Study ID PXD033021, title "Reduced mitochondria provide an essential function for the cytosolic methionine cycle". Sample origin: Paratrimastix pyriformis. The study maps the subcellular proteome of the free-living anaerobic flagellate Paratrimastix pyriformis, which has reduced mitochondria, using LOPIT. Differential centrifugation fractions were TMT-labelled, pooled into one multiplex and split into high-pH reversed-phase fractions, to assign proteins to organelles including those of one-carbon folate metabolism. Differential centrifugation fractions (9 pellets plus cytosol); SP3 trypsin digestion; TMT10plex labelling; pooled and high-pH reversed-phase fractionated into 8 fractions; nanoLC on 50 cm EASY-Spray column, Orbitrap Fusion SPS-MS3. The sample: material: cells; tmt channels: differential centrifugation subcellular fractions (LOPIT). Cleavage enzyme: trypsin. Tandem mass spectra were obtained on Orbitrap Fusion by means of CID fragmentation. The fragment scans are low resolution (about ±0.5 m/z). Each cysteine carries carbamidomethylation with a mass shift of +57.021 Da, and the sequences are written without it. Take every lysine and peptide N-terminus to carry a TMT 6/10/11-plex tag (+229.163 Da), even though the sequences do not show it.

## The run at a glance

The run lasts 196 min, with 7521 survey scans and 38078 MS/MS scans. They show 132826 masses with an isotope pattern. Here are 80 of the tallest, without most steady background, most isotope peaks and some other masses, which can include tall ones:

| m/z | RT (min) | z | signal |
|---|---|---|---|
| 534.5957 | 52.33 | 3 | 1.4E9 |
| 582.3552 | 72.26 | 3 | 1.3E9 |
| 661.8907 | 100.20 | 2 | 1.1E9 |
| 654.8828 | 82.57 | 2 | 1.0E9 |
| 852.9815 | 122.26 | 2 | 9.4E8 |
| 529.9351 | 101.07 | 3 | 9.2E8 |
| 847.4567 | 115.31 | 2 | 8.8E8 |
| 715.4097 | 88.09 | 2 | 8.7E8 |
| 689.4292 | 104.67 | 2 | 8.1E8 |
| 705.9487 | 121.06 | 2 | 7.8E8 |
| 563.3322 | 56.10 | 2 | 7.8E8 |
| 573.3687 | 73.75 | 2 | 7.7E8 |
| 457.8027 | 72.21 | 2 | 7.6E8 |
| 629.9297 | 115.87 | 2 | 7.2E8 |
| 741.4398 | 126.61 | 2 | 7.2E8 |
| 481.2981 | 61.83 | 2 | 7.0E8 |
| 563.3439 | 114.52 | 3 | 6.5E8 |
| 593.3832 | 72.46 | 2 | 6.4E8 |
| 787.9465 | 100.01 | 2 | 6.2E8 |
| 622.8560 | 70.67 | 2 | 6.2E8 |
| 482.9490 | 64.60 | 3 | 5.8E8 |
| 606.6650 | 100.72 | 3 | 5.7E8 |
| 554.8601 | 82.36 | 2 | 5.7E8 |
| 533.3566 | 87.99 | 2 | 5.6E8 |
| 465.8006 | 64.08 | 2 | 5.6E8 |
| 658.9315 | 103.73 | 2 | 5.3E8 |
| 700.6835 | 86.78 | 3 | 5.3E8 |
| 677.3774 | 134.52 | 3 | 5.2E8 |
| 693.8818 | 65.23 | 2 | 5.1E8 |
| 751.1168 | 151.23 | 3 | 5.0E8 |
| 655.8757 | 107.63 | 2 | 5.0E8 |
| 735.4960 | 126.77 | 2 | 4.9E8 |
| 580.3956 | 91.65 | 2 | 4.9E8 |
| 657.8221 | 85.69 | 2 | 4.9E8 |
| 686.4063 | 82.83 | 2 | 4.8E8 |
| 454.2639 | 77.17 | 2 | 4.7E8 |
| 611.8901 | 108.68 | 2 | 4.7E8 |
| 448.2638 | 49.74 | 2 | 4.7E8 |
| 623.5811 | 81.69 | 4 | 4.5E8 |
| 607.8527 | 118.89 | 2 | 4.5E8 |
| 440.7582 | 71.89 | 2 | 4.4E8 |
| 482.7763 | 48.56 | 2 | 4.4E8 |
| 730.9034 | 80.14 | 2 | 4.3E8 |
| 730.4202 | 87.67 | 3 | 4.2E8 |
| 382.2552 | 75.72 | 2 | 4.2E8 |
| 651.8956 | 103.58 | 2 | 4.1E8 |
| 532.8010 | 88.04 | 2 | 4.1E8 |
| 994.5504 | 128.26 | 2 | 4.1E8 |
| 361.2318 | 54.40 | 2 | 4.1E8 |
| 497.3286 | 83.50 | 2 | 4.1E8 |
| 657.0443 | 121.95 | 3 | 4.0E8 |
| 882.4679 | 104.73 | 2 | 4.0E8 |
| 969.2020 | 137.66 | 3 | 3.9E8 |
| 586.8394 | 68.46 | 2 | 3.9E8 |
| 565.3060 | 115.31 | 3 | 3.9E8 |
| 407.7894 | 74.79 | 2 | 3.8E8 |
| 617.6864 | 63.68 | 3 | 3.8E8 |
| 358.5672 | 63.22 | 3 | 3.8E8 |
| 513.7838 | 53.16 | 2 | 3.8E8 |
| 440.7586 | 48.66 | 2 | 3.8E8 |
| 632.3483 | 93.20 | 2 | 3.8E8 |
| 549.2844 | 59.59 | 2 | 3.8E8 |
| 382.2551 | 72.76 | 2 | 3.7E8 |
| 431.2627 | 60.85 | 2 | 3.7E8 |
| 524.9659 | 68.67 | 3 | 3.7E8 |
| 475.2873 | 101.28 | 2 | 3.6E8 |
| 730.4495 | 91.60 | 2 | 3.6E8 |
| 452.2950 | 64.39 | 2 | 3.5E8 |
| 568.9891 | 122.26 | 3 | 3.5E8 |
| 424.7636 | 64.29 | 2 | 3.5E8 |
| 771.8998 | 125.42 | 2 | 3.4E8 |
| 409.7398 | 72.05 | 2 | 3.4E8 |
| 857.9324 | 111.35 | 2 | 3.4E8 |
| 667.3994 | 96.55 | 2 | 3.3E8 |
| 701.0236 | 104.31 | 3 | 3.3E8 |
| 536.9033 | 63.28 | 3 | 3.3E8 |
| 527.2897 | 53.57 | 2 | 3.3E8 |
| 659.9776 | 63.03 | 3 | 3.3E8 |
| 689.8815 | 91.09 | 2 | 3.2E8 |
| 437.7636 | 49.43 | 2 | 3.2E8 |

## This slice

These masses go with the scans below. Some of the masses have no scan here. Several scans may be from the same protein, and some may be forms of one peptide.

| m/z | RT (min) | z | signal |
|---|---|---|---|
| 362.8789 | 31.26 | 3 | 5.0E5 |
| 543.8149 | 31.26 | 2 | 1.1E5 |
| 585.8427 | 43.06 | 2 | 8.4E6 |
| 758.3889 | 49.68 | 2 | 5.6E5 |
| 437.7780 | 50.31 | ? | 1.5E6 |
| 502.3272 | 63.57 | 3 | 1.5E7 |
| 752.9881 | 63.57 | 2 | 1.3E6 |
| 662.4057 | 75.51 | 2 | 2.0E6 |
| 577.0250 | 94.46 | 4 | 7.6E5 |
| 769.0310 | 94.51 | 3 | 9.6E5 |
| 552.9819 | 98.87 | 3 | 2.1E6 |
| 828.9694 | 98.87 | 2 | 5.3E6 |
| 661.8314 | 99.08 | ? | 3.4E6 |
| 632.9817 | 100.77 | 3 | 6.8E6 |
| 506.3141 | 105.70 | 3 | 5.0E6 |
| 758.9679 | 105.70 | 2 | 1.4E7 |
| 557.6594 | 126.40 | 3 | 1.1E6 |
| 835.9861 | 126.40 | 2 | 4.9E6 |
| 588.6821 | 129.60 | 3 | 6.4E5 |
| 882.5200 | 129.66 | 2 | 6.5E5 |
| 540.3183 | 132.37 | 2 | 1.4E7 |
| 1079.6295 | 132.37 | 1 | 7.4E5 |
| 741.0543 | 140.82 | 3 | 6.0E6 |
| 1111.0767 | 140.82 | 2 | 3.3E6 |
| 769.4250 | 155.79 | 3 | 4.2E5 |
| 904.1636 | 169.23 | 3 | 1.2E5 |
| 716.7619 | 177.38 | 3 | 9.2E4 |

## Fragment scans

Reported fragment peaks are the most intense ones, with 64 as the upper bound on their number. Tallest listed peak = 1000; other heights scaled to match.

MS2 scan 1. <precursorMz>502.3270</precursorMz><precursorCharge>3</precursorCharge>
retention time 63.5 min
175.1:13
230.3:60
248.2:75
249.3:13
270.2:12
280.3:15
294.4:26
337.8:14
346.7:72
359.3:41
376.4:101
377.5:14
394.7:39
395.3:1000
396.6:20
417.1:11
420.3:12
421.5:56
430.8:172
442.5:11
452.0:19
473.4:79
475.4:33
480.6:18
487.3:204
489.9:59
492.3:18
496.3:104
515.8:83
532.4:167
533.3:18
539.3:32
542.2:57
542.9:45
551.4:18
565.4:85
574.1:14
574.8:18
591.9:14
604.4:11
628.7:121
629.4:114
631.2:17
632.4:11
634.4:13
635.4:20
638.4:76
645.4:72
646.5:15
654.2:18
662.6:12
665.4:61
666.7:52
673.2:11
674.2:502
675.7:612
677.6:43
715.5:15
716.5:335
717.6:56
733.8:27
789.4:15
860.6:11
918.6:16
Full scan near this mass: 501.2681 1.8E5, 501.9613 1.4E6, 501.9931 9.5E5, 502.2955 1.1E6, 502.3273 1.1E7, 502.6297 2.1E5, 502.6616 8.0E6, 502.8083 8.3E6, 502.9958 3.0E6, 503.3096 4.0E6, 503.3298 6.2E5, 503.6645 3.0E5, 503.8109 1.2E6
Potential peptides:
1. KSDALGVK - secure, 99%
Source protein: V-type proton ATPase subunit D 1 (PAPYR_7189, A0ABQ8UDL9)
Fragment annotation: 294.4 = b1++, 376.4 = y1, 377.5 = y1 M+1, 395.3 = b3++, 430.8 = b4++, 475.4 = y2, 487.3 = b5++, 496.3 = prec-H2O+++, 515.8 = b6++, 532.4 = y3, 533.3 = y3 M+1, 565.4 = b7++, 645.4 = y4, 646.5 = y4 M+1, 716.5 = y5, 717.6 = y5 M+1

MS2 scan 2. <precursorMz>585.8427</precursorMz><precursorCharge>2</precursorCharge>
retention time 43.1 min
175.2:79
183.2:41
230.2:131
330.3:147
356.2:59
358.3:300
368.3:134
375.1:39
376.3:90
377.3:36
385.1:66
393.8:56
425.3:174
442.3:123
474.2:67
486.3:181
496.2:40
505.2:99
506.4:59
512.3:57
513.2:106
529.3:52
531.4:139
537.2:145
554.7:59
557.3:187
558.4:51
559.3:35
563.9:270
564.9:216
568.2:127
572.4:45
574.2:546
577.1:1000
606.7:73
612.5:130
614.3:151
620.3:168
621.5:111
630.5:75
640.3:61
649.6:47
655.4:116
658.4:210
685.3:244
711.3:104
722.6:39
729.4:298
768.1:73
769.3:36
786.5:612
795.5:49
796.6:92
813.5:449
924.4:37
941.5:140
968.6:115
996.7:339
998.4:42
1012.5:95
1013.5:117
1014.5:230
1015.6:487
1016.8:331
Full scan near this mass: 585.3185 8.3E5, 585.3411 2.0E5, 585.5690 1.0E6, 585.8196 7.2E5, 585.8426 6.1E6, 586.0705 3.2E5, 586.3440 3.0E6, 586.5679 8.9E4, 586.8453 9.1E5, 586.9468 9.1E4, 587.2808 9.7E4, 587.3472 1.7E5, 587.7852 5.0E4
Potential peptides:
1. QQATAGPIR - secure, 99%
Source protein: isoleucine--tRNA ligase (PAPYR_809, A0ABQ8UWE3)
Fragment annotation: 175.2 = y1, 330.3 = a1, 358.3 = b1, 368.3 = y3-NH3, 425.3 = y4-NH3, 442.3 = y4, 486.3 = b2, 496.2 = y5-NH3, 513.2 = y5, 529.3 = a3, 557.3 = b3, 558.4 = b3 M+1, 577.1 = prec-H2O++, 614.3 = y6, 640.3 = b4-H2O, 658.4 = b4, 685.3 = y7, 729.4 = b5, 786.5 = b6, 795.5 = y8-H2O, 796.6 = y8-NH3, 813.5 = y8, 996.7 = b8

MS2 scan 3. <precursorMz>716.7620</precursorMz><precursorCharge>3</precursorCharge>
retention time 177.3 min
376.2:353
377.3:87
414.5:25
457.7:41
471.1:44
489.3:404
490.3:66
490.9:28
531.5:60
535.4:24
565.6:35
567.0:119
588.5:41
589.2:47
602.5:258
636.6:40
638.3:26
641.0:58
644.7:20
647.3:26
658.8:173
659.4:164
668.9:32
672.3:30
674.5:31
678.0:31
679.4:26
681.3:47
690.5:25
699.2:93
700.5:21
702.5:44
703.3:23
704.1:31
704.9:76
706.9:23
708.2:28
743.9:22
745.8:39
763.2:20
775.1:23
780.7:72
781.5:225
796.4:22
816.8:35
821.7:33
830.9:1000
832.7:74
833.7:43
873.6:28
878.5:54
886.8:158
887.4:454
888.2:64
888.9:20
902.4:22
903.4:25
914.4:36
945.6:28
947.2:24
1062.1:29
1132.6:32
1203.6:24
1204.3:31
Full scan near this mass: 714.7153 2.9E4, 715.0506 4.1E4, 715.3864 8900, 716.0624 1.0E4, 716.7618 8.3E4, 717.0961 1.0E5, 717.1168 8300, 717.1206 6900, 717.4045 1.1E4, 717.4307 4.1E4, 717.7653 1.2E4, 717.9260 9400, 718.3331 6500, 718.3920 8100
Potential peptides:
1. LASLQTAFAALDEVIK - secure, 99%
Source protein: V-type proton ATPase subunit D 1 (PAPYR_7189, A0ABQ8UDL9)
Fragment annotation: 376.2 = y1, 377.3 = y1 M+1, 489.3 = y2, 490.3 = y2 M+1, 567.0 = b9++, 588.5 = y3, 602.5 = b10++, 658.8 = b11++, 704.1 = y11++, 830.9 = b14++, 887.4 = b15++, 914.4 = b7, 945.6 = y6, 1132.6 = b9, 1203.6 = b10

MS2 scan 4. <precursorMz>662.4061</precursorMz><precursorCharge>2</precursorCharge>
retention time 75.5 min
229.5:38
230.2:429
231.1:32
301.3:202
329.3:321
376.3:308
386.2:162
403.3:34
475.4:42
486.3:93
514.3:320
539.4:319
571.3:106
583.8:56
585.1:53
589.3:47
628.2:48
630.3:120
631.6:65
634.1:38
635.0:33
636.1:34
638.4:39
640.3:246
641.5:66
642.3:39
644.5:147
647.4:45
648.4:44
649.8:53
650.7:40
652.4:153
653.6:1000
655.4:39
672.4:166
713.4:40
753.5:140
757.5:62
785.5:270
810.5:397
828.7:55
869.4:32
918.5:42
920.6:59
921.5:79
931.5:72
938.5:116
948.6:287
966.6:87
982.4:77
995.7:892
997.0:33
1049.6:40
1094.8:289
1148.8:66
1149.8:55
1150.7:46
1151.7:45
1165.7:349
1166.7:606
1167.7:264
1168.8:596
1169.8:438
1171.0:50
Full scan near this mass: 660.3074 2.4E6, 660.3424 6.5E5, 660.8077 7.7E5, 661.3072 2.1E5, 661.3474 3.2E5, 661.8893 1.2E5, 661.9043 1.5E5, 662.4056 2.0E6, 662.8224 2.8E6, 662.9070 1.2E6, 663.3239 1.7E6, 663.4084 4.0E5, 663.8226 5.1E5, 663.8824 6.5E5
Potential peptides:
1. VGQGTLYK - secure, 99%
Source protein: MORN repeat-containing protein 3 (PAPYR_236, A0ABQ8UV72)
Fragment annotation: 301.3 = a1, 329.3 = b1, 376.3 = y1, 386.2 = b2, 486.3 = a3, 514.3 = b3, 539.4 = y2, 571.3 = b4, 644.5 = a5, 652.4 = y3, 653.6 = prec-H2O++, 655.4 = b5-NH3, 672.4 = b5, 753.5 = y4, 757.5 = a6, 785.5 = b6, 810.5 = y5, 921.5 = y6-NH3, 931.5 = b7-NH3, 938.5 = y6, 948.6 = b7, 995.7 = y7

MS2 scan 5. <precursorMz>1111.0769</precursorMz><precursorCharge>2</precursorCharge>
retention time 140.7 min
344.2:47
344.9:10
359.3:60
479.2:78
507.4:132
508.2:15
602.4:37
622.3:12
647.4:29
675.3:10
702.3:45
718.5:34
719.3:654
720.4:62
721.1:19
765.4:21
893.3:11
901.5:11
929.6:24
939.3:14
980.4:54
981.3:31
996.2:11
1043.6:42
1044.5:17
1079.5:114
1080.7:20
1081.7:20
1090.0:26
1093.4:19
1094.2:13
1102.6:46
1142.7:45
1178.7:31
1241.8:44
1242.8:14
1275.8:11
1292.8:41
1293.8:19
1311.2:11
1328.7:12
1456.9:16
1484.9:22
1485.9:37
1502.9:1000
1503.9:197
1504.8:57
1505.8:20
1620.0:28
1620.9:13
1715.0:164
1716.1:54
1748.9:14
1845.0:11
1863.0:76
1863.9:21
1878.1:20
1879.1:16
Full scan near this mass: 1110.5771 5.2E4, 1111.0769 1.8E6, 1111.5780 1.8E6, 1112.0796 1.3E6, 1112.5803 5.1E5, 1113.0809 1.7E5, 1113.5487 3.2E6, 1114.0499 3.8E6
Potential peptides:
1. NYPDPLNVVSQYGADALR - secure, 99%
Source protein: isoleucine--tRNA ligase (PAPYR_809, A0ABQ8UWE3)
Fragment annotation: 344.2 = b1, 359.3 = y3, 479.2 = a2, 507.4 = b2, 508.2 = b2 M+1, 602.4 = y6, 702.3 = b4-NH3, 719.3 = b4, 720.4 = b4 M+1, 765.4 = y7, 929.6 = b6, 1043.6 = b7, 1044.5 = b7 M+1, 1079.5 = y10, 1142.7 = b8, 1178.7 = y11, 1241.8 = b9, 1242.8 = b9 M+1, 1292.8 = y12, 1293.8 = y12 M+1, 1328.7 = b10, 1456.9 = b11, 1484.9 = y14-H2O, 1485.9 = y14-NH3, 1502.9 = y14, 1503.9 = y14 M+1, 1620.0 = b12, 1620.9 = b12 M+1, 1715.0 = y16, 1716.1 = y16 M+1, 1845.0 = b15-H2O, 1863.0 = b15, 1863.9 = b15 M+1

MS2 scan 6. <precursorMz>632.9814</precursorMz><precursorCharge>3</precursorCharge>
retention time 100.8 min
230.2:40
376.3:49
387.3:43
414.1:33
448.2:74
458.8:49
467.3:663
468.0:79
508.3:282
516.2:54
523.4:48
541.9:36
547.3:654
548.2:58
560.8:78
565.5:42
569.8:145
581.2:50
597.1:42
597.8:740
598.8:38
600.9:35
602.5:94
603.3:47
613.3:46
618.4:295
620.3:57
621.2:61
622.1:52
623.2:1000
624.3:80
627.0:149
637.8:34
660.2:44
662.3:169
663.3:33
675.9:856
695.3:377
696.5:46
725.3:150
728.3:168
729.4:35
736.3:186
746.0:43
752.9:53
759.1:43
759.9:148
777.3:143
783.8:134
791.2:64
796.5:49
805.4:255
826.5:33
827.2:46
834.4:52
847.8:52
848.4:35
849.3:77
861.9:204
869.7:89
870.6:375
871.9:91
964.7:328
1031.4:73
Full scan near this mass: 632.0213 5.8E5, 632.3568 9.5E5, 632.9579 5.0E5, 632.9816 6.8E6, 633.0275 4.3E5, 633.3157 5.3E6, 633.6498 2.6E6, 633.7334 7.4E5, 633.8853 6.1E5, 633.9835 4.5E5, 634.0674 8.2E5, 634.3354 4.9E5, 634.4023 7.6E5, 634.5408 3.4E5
Potential peptides:
1. YDDLLDRDDVCLR - secure, 99%
Source protein: EGF-like domain-containing protein (PAPYR_3801, A0ABQ8ULK1)
Fragment annotation: 448.2 = y3, 467.3 = y7++, 508.3 = b2, 547.3 = y4, 548.2 = y4 M+1, 560.8 = b7++, 581.2 = y9++, 618.4 = b8++, 623.2 = b3, 624.3 = b3 M+1, 627.0 = prec-H2O+++, 637.8 = y10++, 662.3 = y5, 663.3 = y5 M+1, 675.9 = b9++, 695.3 = y11++, 725.3 = b10++, 736.3 = b4, 752.9 = y12++, 777.3 = y6, 805.4 = b11++, 849.3 = b5, 861.9 = b12++, 1031.4 = y8-NH3

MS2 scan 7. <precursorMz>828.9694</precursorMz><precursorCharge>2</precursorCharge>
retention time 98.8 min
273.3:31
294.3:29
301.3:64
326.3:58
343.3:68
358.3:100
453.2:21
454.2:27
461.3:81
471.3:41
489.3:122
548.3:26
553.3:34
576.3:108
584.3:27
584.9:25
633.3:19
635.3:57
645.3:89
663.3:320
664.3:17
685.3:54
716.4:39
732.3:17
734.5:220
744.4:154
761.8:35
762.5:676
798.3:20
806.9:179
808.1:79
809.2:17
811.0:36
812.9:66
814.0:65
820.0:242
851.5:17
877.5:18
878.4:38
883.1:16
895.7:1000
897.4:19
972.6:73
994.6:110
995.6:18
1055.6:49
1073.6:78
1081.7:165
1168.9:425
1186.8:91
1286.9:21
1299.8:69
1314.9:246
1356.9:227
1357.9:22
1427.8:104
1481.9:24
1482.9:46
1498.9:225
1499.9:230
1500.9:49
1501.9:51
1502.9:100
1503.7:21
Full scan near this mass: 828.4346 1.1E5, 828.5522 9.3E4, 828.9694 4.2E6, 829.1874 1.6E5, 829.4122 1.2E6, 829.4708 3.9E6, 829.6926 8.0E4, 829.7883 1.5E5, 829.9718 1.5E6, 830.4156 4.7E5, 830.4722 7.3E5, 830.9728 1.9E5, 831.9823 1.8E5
Potential peptides:
1. AGMSSVPLTIQPAR - secure, 99%
Source protein: EGF-like domain-containing protein (PAPYR_3801, A0ABQ8ULK1)
Fragment annotation: 273.3 = a1, 301.3 = b1, 326.3 = y3-NH3, 343.3 = y3, 358.3 = b2, 453.2 = y4-H2O, 454.2 = y4-NH3, 461.3 = a3, 489.3 = b3, 548.3 = a4, 576.3 = b4, 584.3 = y5, 584.9 = y11++, 635.3 = a5, 645.3 = b5-H2O, 663.3 = b5, 664.3 = b5 M+1, 685.3 = y6, 734.5 = a6, 744.4 = b6-H2O, 762.5 = b6, 820.0 = prec-H2O++, 895.7 = y8, 972.6 = b8, 994.6 = y9, 995.6 = y9 M+1, 1055.6 = b9-H2O, 1073.6 = b9, 1081.7 = y10, 1168.9 = y11, 1186.8 = b10, 1286.9 = a11, 1299.8 = y12, 1314.9 = b11, 1356.9 = y13, 1357.9 = y13 M+1, 1482.9 = b13

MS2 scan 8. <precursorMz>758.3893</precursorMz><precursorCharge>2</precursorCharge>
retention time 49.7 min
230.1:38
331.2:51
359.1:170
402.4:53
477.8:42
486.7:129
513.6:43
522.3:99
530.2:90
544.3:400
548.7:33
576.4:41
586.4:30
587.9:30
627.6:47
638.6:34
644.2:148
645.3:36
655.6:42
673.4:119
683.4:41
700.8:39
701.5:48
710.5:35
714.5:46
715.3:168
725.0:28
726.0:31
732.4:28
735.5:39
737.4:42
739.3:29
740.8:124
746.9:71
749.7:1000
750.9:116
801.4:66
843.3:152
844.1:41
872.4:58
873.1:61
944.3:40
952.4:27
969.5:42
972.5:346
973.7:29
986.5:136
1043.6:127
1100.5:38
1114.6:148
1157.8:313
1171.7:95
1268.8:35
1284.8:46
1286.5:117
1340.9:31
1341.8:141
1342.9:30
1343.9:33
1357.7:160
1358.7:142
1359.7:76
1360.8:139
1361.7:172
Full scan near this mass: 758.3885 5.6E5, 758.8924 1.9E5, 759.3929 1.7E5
Potential peptides:
1. EGNNAQEAAGLGR - secure, 99%
Source protein: V-type proton ATPase subunit D 1 (PAPYR_7189, A0ABQ8UDL9)
Fragment annotation: 331.2 = a1, 359.1 = b1, 402.4 = y4, 530.2 = b3, 544.3 = y6, 644.2 = b4, 645.3 = b4 M+1, 673.4 = y7, 715.3 = b5, 749.7 = prec-H2O++, 801.4 = y8, 843.3 = b6, 872.4 = y9, 969.5 = y10-NH3, 972.5 = b7, 986.5 = y10, 1043.6 = b8, 1100.5 = y11, 1114.6 = b9, 1157.8 = y12, 1171.7 = b10, 1284.8 = b11, 1341.8 = b12, 1342.9 = b12 M+1

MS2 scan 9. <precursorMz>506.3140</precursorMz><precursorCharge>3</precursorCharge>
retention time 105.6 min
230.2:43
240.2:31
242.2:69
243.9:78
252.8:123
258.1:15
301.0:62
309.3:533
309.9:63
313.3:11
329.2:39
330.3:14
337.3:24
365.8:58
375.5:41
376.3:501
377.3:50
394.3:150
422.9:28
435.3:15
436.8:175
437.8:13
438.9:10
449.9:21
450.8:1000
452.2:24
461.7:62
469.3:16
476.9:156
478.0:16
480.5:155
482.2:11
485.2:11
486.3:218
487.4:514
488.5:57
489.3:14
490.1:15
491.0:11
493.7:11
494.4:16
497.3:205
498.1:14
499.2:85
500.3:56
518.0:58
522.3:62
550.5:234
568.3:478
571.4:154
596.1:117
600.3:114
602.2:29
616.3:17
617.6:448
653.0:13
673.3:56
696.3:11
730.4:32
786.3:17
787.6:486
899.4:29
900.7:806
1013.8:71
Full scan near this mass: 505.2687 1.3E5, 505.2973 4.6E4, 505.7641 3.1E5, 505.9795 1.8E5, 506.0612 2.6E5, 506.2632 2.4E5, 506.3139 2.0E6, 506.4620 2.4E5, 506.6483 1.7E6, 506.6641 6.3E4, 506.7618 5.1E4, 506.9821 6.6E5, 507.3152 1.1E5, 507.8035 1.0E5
Potential peptides:
1. VCLAGGIIQK - secure, 99%
Source protein: isoleucine--tRNA ligase (PAPYR_809, A0ABQ8UWE3)
Fragment annotation: 252.8 = y2++, 309.3 = y3++, 329.2 = b1, 376.3 = y1, 377.3 = y1 M+1, 394.3 = b6++ or y5++, 422.9 = y6++, 450.8 = b7++, 486.3 = y2-H2O, 571.4 = b9++, 617.6 = y3, 673.3 = b4, 787.6 = y5 or b6, 900.7 = b7, 1013.8 = b8

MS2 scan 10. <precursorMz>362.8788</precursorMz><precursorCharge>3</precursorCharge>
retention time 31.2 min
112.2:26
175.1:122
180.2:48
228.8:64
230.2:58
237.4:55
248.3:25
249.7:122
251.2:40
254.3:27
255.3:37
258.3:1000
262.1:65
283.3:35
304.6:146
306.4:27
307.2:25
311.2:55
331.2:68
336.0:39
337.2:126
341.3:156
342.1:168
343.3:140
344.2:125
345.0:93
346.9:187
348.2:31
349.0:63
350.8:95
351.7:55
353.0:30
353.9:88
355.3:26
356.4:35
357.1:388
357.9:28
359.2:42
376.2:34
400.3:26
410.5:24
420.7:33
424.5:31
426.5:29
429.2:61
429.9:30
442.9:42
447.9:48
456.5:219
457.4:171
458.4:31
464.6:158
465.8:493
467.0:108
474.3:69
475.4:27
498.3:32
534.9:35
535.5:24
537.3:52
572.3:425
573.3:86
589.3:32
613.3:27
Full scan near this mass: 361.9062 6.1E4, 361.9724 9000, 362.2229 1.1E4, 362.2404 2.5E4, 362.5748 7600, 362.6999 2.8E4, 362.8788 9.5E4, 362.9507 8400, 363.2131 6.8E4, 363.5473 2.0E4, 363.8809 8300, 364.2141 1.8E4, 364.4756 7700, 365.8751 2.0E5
Potential peptides:
1. NLDRPSR - probable, 90%
Source protein: EGF-like domain-containing protein (PAPYR_3801, A0ABQ8ULK1)
Fragment annotation: 175.1 = y1, 258.3 = y4++, 262.1 = y2, 341.3 = y3-H2O, 342.1 = y3-NH3, 357.1 = prec-H2O+++, 359.2 = y3, 572.3 = b3, 573.3 = b3 M+1

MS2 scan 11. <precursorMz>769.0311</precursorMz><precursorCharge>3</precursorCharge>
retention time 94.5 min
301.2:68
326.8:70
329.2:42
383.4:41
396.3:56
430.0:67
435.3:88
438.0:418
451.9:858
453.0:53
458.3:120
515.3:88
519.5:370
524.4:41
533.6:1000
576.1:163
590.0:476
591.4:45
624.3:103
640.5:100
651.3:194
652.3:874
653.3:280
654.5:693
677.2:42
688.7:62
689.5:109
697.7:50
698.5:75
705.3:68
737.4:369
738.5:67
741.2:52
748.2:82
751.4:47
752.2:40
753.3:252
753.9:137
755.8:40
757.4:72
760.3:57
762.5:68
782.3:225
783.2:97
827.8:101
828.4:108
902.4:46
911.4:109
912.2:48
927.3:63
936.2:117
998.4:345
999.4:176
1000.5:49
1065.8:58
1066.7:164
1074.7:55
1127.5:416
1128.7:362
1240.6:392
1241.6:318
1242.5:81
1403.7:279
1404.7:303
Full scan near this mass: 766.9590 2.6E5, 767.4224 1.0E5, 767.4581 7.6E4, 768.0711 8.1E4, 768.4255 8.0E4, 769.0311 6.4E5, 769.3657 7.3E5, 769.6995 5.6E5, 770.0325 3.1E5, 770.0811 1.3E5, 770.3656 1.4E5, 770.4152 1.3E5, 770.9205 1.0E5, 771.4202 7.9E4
Potential peptides:
1. VEGHIHYIESEMSEMER - secure, 99%
Source protein: V-type proton ATPase subunit D 1 (PAPYR_7189, A0ABQ8UDL9)
Fragment annotation: 301.2 = a1, 329.2 = b1, 383.4 = b5++, 435.3 = y3, 451.9 = b6++, 458.3 = b2, 515.3 = b3, 533.6 = b7++, 590.0 = b8++, 624.3 = a4 or b14+++, 651.3 = y5, 652.3 = b4, 653.3 = b4 M+1, 654.5 = b9++, 753.3 = b11-H2O++, 782.3 = y6, 783.2 = y6 M+1, 828.4 = b12++, 902.4 = b6, 911.4 = y7, 912.2 = y7 M+1, 936.2 = b14++, 998.4 = y8, 999.4 = y8 M+1, 1127.5 = y9, 1128.7 = y9 M+1, 1240.6 = y10, 1241.6 = y10 M+1, 1403.7 = y11, 1404.7 = y11 M+1

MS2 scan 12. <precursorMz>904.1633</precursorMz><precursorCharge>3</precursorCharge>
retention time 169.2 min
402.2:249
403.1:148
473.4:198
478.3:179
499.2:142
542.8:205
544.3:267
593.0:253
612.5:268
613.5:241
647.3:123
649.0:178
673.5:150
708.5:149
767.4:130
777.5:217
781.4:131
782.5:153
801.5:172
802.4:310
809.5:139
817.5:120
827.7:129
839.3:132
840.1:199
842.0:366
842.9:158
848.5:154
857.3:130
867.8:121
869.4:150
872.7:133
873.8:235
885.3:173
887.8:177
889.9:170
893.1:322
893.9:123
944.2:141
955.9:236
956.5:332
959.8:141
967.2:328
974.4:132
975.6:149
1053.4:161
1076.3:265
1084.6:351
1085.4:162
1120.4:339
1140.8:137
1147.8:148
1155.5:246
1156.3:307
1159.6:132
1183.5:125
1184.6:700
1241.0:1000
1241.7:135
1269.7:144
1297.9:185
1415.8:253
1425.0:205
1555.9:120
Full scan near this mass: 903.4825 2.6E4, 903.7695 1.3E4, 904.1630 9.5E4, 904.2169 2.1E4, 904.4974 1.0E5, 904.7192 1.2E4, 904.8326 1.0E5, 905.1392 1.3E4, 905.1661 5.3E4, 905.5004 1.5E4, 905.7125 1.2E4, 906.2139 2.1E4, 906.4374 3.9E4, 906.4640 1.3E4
Relative to scan 8, this peptide measures about 1194.70 Da heavier. The peaks in common include that scan's y4, y6, y7, y8 and y9.
Potential peptides:
1. GVLLPVFEVLQEGNNAQEAAGLGR - secure, 99%
Source protein: V-type proton ATPase subunit D 1 (PAPYR_7189, A0ABQ8UDL9)
Fragment annotation: 402.2 = y4, 473.4 = y5, 499.2 = b3, 544.3 = y6, 612.5 = b4, 673.5 = y7, 777.5 = b12++, 801.5 = y8, 872.7 = y9, 955.9 = b16++ or b7, 1155.5 = b20++, 1183.5 = b21++ or b9, 1425.0 = b11

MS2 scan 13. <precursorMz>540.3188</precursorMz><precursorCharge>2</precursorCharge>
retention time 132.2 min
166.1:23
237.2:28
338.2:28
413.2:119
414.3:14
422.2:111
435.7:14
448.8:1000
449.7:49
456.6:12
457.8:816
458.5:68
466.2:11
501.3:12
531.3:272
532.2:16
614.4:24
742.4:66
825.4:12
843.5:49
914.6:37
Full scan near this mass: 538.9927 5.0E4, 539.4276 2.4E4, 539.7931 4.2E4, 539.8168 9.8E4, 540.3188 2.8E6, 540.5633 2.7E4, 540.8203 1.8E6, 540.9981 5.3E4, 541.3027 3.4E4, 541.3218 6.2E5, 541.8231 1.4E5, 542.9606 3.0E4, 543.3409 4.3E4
Potential peptides:
1. LASLQTAF - secure, 99%
Source protein: V-type proton ATPase subunit D 1 (PAPYR_7189, A0ABQ8UDL9)
Fragment annotation: 166.1 = y1, 237.2 = y2, 338.2 = y3, 466.2 = y4, 501.3 = b3, 531.3 = prec-H2O++, 614.4 = b4, 742.4 = b5, 843.5 = b6, 914.6 = b7

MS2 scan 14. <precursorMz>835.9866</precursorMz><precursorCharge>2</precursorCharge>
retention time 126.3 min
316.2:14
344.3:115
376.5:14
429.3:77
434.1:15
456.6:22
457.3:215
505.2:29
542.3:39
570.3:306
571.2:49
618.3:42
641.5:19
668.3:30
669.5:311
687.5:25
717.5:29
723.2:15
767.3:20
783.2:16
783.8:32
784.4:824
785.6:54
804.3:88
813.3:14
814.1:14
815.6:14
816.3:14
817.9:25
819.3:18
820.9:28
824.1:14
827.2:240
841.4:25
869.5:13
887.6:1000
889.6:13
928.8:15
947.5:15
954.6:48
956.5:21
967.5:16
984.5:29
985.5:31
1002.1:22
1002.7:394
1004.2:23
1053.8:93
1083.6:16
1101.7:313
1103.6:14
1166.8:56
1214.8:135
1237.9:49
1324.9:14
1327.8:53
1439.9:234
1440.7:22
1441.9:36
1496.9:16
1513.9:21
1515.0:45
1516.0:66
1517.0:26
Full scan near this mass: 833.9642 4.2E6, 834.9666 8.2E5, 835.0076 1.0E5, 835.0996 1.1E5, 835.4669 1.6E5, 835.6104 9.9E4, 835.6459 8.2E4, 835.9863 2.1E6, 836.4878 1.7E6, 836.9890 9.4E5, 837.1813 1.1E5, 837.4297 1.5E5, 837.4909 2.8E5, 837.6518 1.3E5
Potential peptides:
1. NLIVN[+0.9840]GLVLASDGR - secure, 99%
Source protein: isoleucine--tRNA ligase (PAPYR_809, A0ABQ8UWE3)
Fragment annotation: 344.3 = b1, 429.3 = a2, 457.3 = b2, 505.2 = y5, 570.3 = b3, 571.2 = b3 M+1, 618.3 = y6, 669.5 = b4, 717.5 = y7, 784.4 = b5, 785.6 = b5 M+1, 827.2 = prec-H2O++, 841.4 = b6, 887.6 = y9, 954.6 = b7, 984.5 = y10-H2O, 985.5 = y10-NH3, 1002.7 = y10, 1053.8 = b8, 1083.6 = y11-H2O, 1101.7 = y11, 1166.8 = b9, 1214.8 = y12, 1237.9 = b10, 1324.9 = b11, 1327.8 = y13, 1439.9 = b12, 1440.7 = b12 M+1, 1496.9 = b13

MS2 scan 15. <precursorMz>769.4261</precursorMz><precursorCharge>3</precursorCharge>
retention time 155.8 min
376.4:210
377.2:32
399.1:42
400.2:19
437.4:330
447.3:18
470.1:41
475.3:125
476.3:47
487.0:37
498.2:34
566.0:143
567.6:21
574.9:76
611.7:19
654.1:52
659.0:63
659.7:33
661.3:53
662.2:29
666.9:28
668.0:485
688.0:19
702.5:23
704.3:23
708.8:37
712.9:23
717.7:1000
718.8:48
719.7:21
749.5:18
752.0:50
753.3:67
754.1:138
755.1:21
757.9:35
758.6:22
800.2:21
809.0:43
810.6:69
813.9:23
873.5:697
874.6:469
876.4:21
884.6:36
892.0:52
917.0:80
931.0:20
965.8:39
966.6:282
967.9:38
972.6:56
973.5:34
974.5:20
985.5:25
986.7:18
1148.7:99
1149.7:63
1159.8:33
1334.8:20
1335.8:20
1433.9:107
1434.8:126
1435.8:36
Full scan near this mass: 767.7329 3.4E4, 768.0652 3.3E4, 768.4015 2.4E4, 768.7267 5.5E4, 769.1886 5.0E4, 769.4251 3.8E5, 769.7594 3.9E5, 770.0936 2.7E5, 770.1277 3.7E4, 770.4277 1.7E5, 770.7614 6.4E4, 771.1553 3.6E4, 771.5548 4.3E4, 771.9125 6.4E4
Potential peptides:
1. LVANN[+0.9840]AATYWVPDWVK - uncertain, 45%
2. LVAN[+0.9840]NAATYWVPDWVK - uncertain, 45%
Source protein: isoleucine--tRNA ligase (PAPYR_809, A0ABQ8UWE3)
Fragment annotation, assuming the first: 376.4 = y1, 377.2 = y1 M+1, 437.4 = y5++, 475.3 = y2, 476.3 = y2 M+1, 487.0 = y6++, 566.0 = b9-H2O++, 574.9 = b9++, 668.0 = b10++, 717.7 = b11++, 873.5 = y5, 874.6 = y5 M+1, 884.6 = b7, 972.6 = y6, 973.5 = y6 M+1, 985.5 = b8, 986.7 = b8 M+1, 1148.7 = b9, 1149.7 = b9 M+1, 1334.8 = b10, 1335.8 = b10 M+1, 1433.9 = b11

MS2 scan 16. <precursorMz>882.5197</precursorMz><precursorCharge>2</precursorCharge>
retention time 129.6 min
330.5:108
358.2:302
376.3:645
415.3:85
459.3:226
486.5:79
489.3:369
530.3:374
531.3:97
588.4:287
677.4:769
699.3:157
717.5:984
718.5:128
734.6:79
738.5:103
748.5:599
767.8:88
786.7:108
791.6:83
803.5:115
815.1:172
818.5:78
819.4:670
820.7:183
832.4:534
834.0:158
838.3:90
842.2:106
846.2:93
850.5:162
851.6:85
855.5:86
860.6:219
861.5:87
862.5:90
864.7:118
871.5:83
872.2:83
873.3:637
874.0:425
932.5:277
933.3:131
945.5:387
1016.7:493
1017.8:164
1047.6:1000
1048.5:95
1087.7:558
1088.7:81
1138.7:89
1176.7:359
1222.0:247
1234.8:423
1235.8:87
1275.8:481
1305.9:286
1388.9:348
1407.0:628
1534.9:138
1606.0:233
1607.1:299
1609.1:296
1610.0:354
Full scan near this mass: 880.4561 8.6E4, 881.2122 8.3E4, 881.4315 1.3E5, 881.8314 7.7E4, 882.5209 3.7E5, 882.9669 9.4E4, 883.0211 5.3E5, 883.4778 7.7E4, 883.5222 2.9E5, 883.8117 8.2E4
Relative to scan 3, the neutral mass is about 384.24 Da lighter. Recurring here: scan 3's y1, y2, y3 and y6. Moved by the same mass: scan 3's b7 to 530.3 (b3 here), b9 to 748.5 (b5 here), b10 to 819.4 (b6 here).
Potential peptides:
1. QTAFAALDEVIK - secure, 99%
Source protein: V-type proton ATPase subunit D 1 (PAPYR_7189, A0ABQ8UDL9)
Fragment annotation: 358.2 = b1, 376.3 = y1, 459.3 = b2, 489.3 = y2, 530.3 = b3, 531.3 = b3 M+1, 588.4 = y3, 677.4 = b4, 717.5 = y4, 718.5 = y4 M+1, 748.5 = b5, 819.4 = b6, 832.4 = y5, 873.3 = prec-H2O++, 932.5 = b7, 945.5 = y6, 1016.7 = y7, 1017.8 = y7 M+1, 1047.6 = b8, 1048.5 = b8 M+1, 1087.7 = y8, 1088.7 = y8 M+1, 1176.7 = b9, 1234.8 = y9, 1235.8 = y9 M+1, 1275.8 = b10, 1305.9 = y10, 1388.9 = b11, 1407.0 = y11

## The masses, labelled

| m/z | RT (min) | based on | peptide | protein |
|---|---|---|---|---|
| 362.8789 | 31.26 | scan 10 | NLDRPSR | EGF-like domain-containing protein (A0ABQ8ULK1) |
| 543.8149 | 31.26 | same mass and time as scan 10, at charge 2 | NLDRPSR | EGF-like domain-containing protein (A0ABQ8ULK1) |
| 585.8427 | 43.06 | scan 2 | QQATAGPIR | isoleucine--tRNA ligase (A0ABQ8UWE3) |
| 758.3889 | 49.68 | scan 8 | EGNNAQEAAGLGR | V-type proton ATPase subunit D 1 (A0ABQ8UDL9) |
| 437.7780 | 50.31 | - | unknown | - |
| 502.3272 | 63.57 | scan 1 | KSDALGVK | V-type proton ATPase subunit D 1 (A0ABQ8UDL9) |
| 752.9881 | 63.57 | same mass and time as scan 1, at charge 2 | KSDALGVK | V-type proton ATPase subunit D 1 (A0ABQ8UDL9) |
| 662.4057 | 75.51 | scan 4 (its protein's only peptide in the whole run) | VGQGTLYK | MORN repeat-containing protein 3 (A0ABQ8UV72) (rests on one peptide) |
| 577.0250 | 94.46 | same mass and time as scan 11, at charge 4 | VEGHIHYIESEMSEMER | V-type proton ATPase subunit D 1 (A0ABQ8UDL9) |
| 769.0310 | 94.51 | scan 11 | VEGHIHYIESEMSEMER | V-type proton ATPase subunit D 1 (A0ABQ8UDL9) |
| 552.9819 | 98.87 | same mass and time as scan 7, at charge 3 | AGMSSVPLTIQPAR | EGF-like domain-containing protein (A0ABQ8ULK1) |
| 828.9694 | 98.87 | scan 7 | AGMSSVPLTIQPAR | EGF-like domain-containing protein (A0ABQ8ULK1) |
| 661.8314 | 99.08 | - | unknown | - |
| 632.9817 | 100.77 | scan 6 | YDDLLDRDDVCLR | EGF-like domain-containing protein (A0ABQ8ULK1) |
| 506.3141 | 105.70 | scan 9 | VCLAGGIIQK | isoleucine--tRNA ligase (A0ABQ8UWE3) |
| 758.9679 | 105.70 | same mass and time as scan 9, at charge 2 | VCLAGGIIQK | isoleucine--tRNA ligase (A0ABQ8UWE3) |
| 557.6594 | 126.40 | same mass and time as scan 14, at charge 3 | NLIVN[+0.9840]GLVLASDGR | isoleucine--tRNA ligase (A0ABQ8UWE3) |
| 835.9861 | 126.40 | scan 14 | NLIVN[+0.9840]GLVLASDGR | isoleucine--tRNA ligase (A0ABQ8UWE3) |
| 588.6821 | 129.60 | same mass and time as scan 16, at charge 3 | QTAFAALDEVIK | V-type proton ATPase subunit D 1 (A0ABQ8UDL9) |
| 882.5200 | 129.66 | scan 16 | QTAFAALDEVIK | V-type proton ATPase subunit D 1 (A0ABQ8UDL9) |
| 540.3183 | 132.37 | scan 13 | LASLQTAF | V-type proton ATPase subunit D 1 (A0ABQ8UDL9) |
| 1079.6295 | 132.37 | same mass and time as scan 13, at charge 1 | LASLQTAF | V-type proton ATPase subunit D 1 (A0ABQ8UDL9) |
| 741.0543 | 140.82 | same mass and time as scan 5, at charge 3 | NYPDPLNVVSQYGADALR | isoleucine--tRNA ligase (A0ABQ8UWE3) |
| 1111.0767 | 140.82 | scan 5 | NYPDPLNVVSQYGADALR | isoleucine--tRNA ligase (A0ABQ8UWE3) |
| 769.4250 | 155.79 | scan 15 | LVANN[+0.9840]AATYWVPDWVK (site uncertain) | isoleucine--tRNA ligase (A0ABQ8UWE3) |
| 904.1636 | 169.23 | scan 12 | GVLLPVFEVLQEGNNAQEAAGLGR | V-type proton ATPase subunit D 1 (A0ABQ8UDL9) |
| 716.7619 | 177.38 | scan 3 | LASLQTAFAALDEVIK | V-type proton ATPase subunit D 1 (A0ABQ8UDL9) |

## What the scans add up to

- Scans 1, 3, 8, 11, 12, 13 and 16: 7 peptides of V-type proton ATPase subunit D 1 (PAPYR_7189, A0ABQ8UDL9). These scans cover residues 23-30, 91-114, 136-151 and 168-184 of its 243 residues.
- Scans 2, 5, 9, 14 and 15: 5 peptides of isoleucine--tRNA ligase (PAPYR_809, A0ABQ8UWE3). These scans cover residues 336-345, 427-442, 588-601, 609-626 and 1058-1066 of its 1092 residues.
- Scans 6, 7 and 10: 3 peptides of EGF-like domain-containing protein (PAPYR_3801, A0ABQ8ULK1). These scans cover residues 100-106, 257-269 and 401-414 of its 472 residues.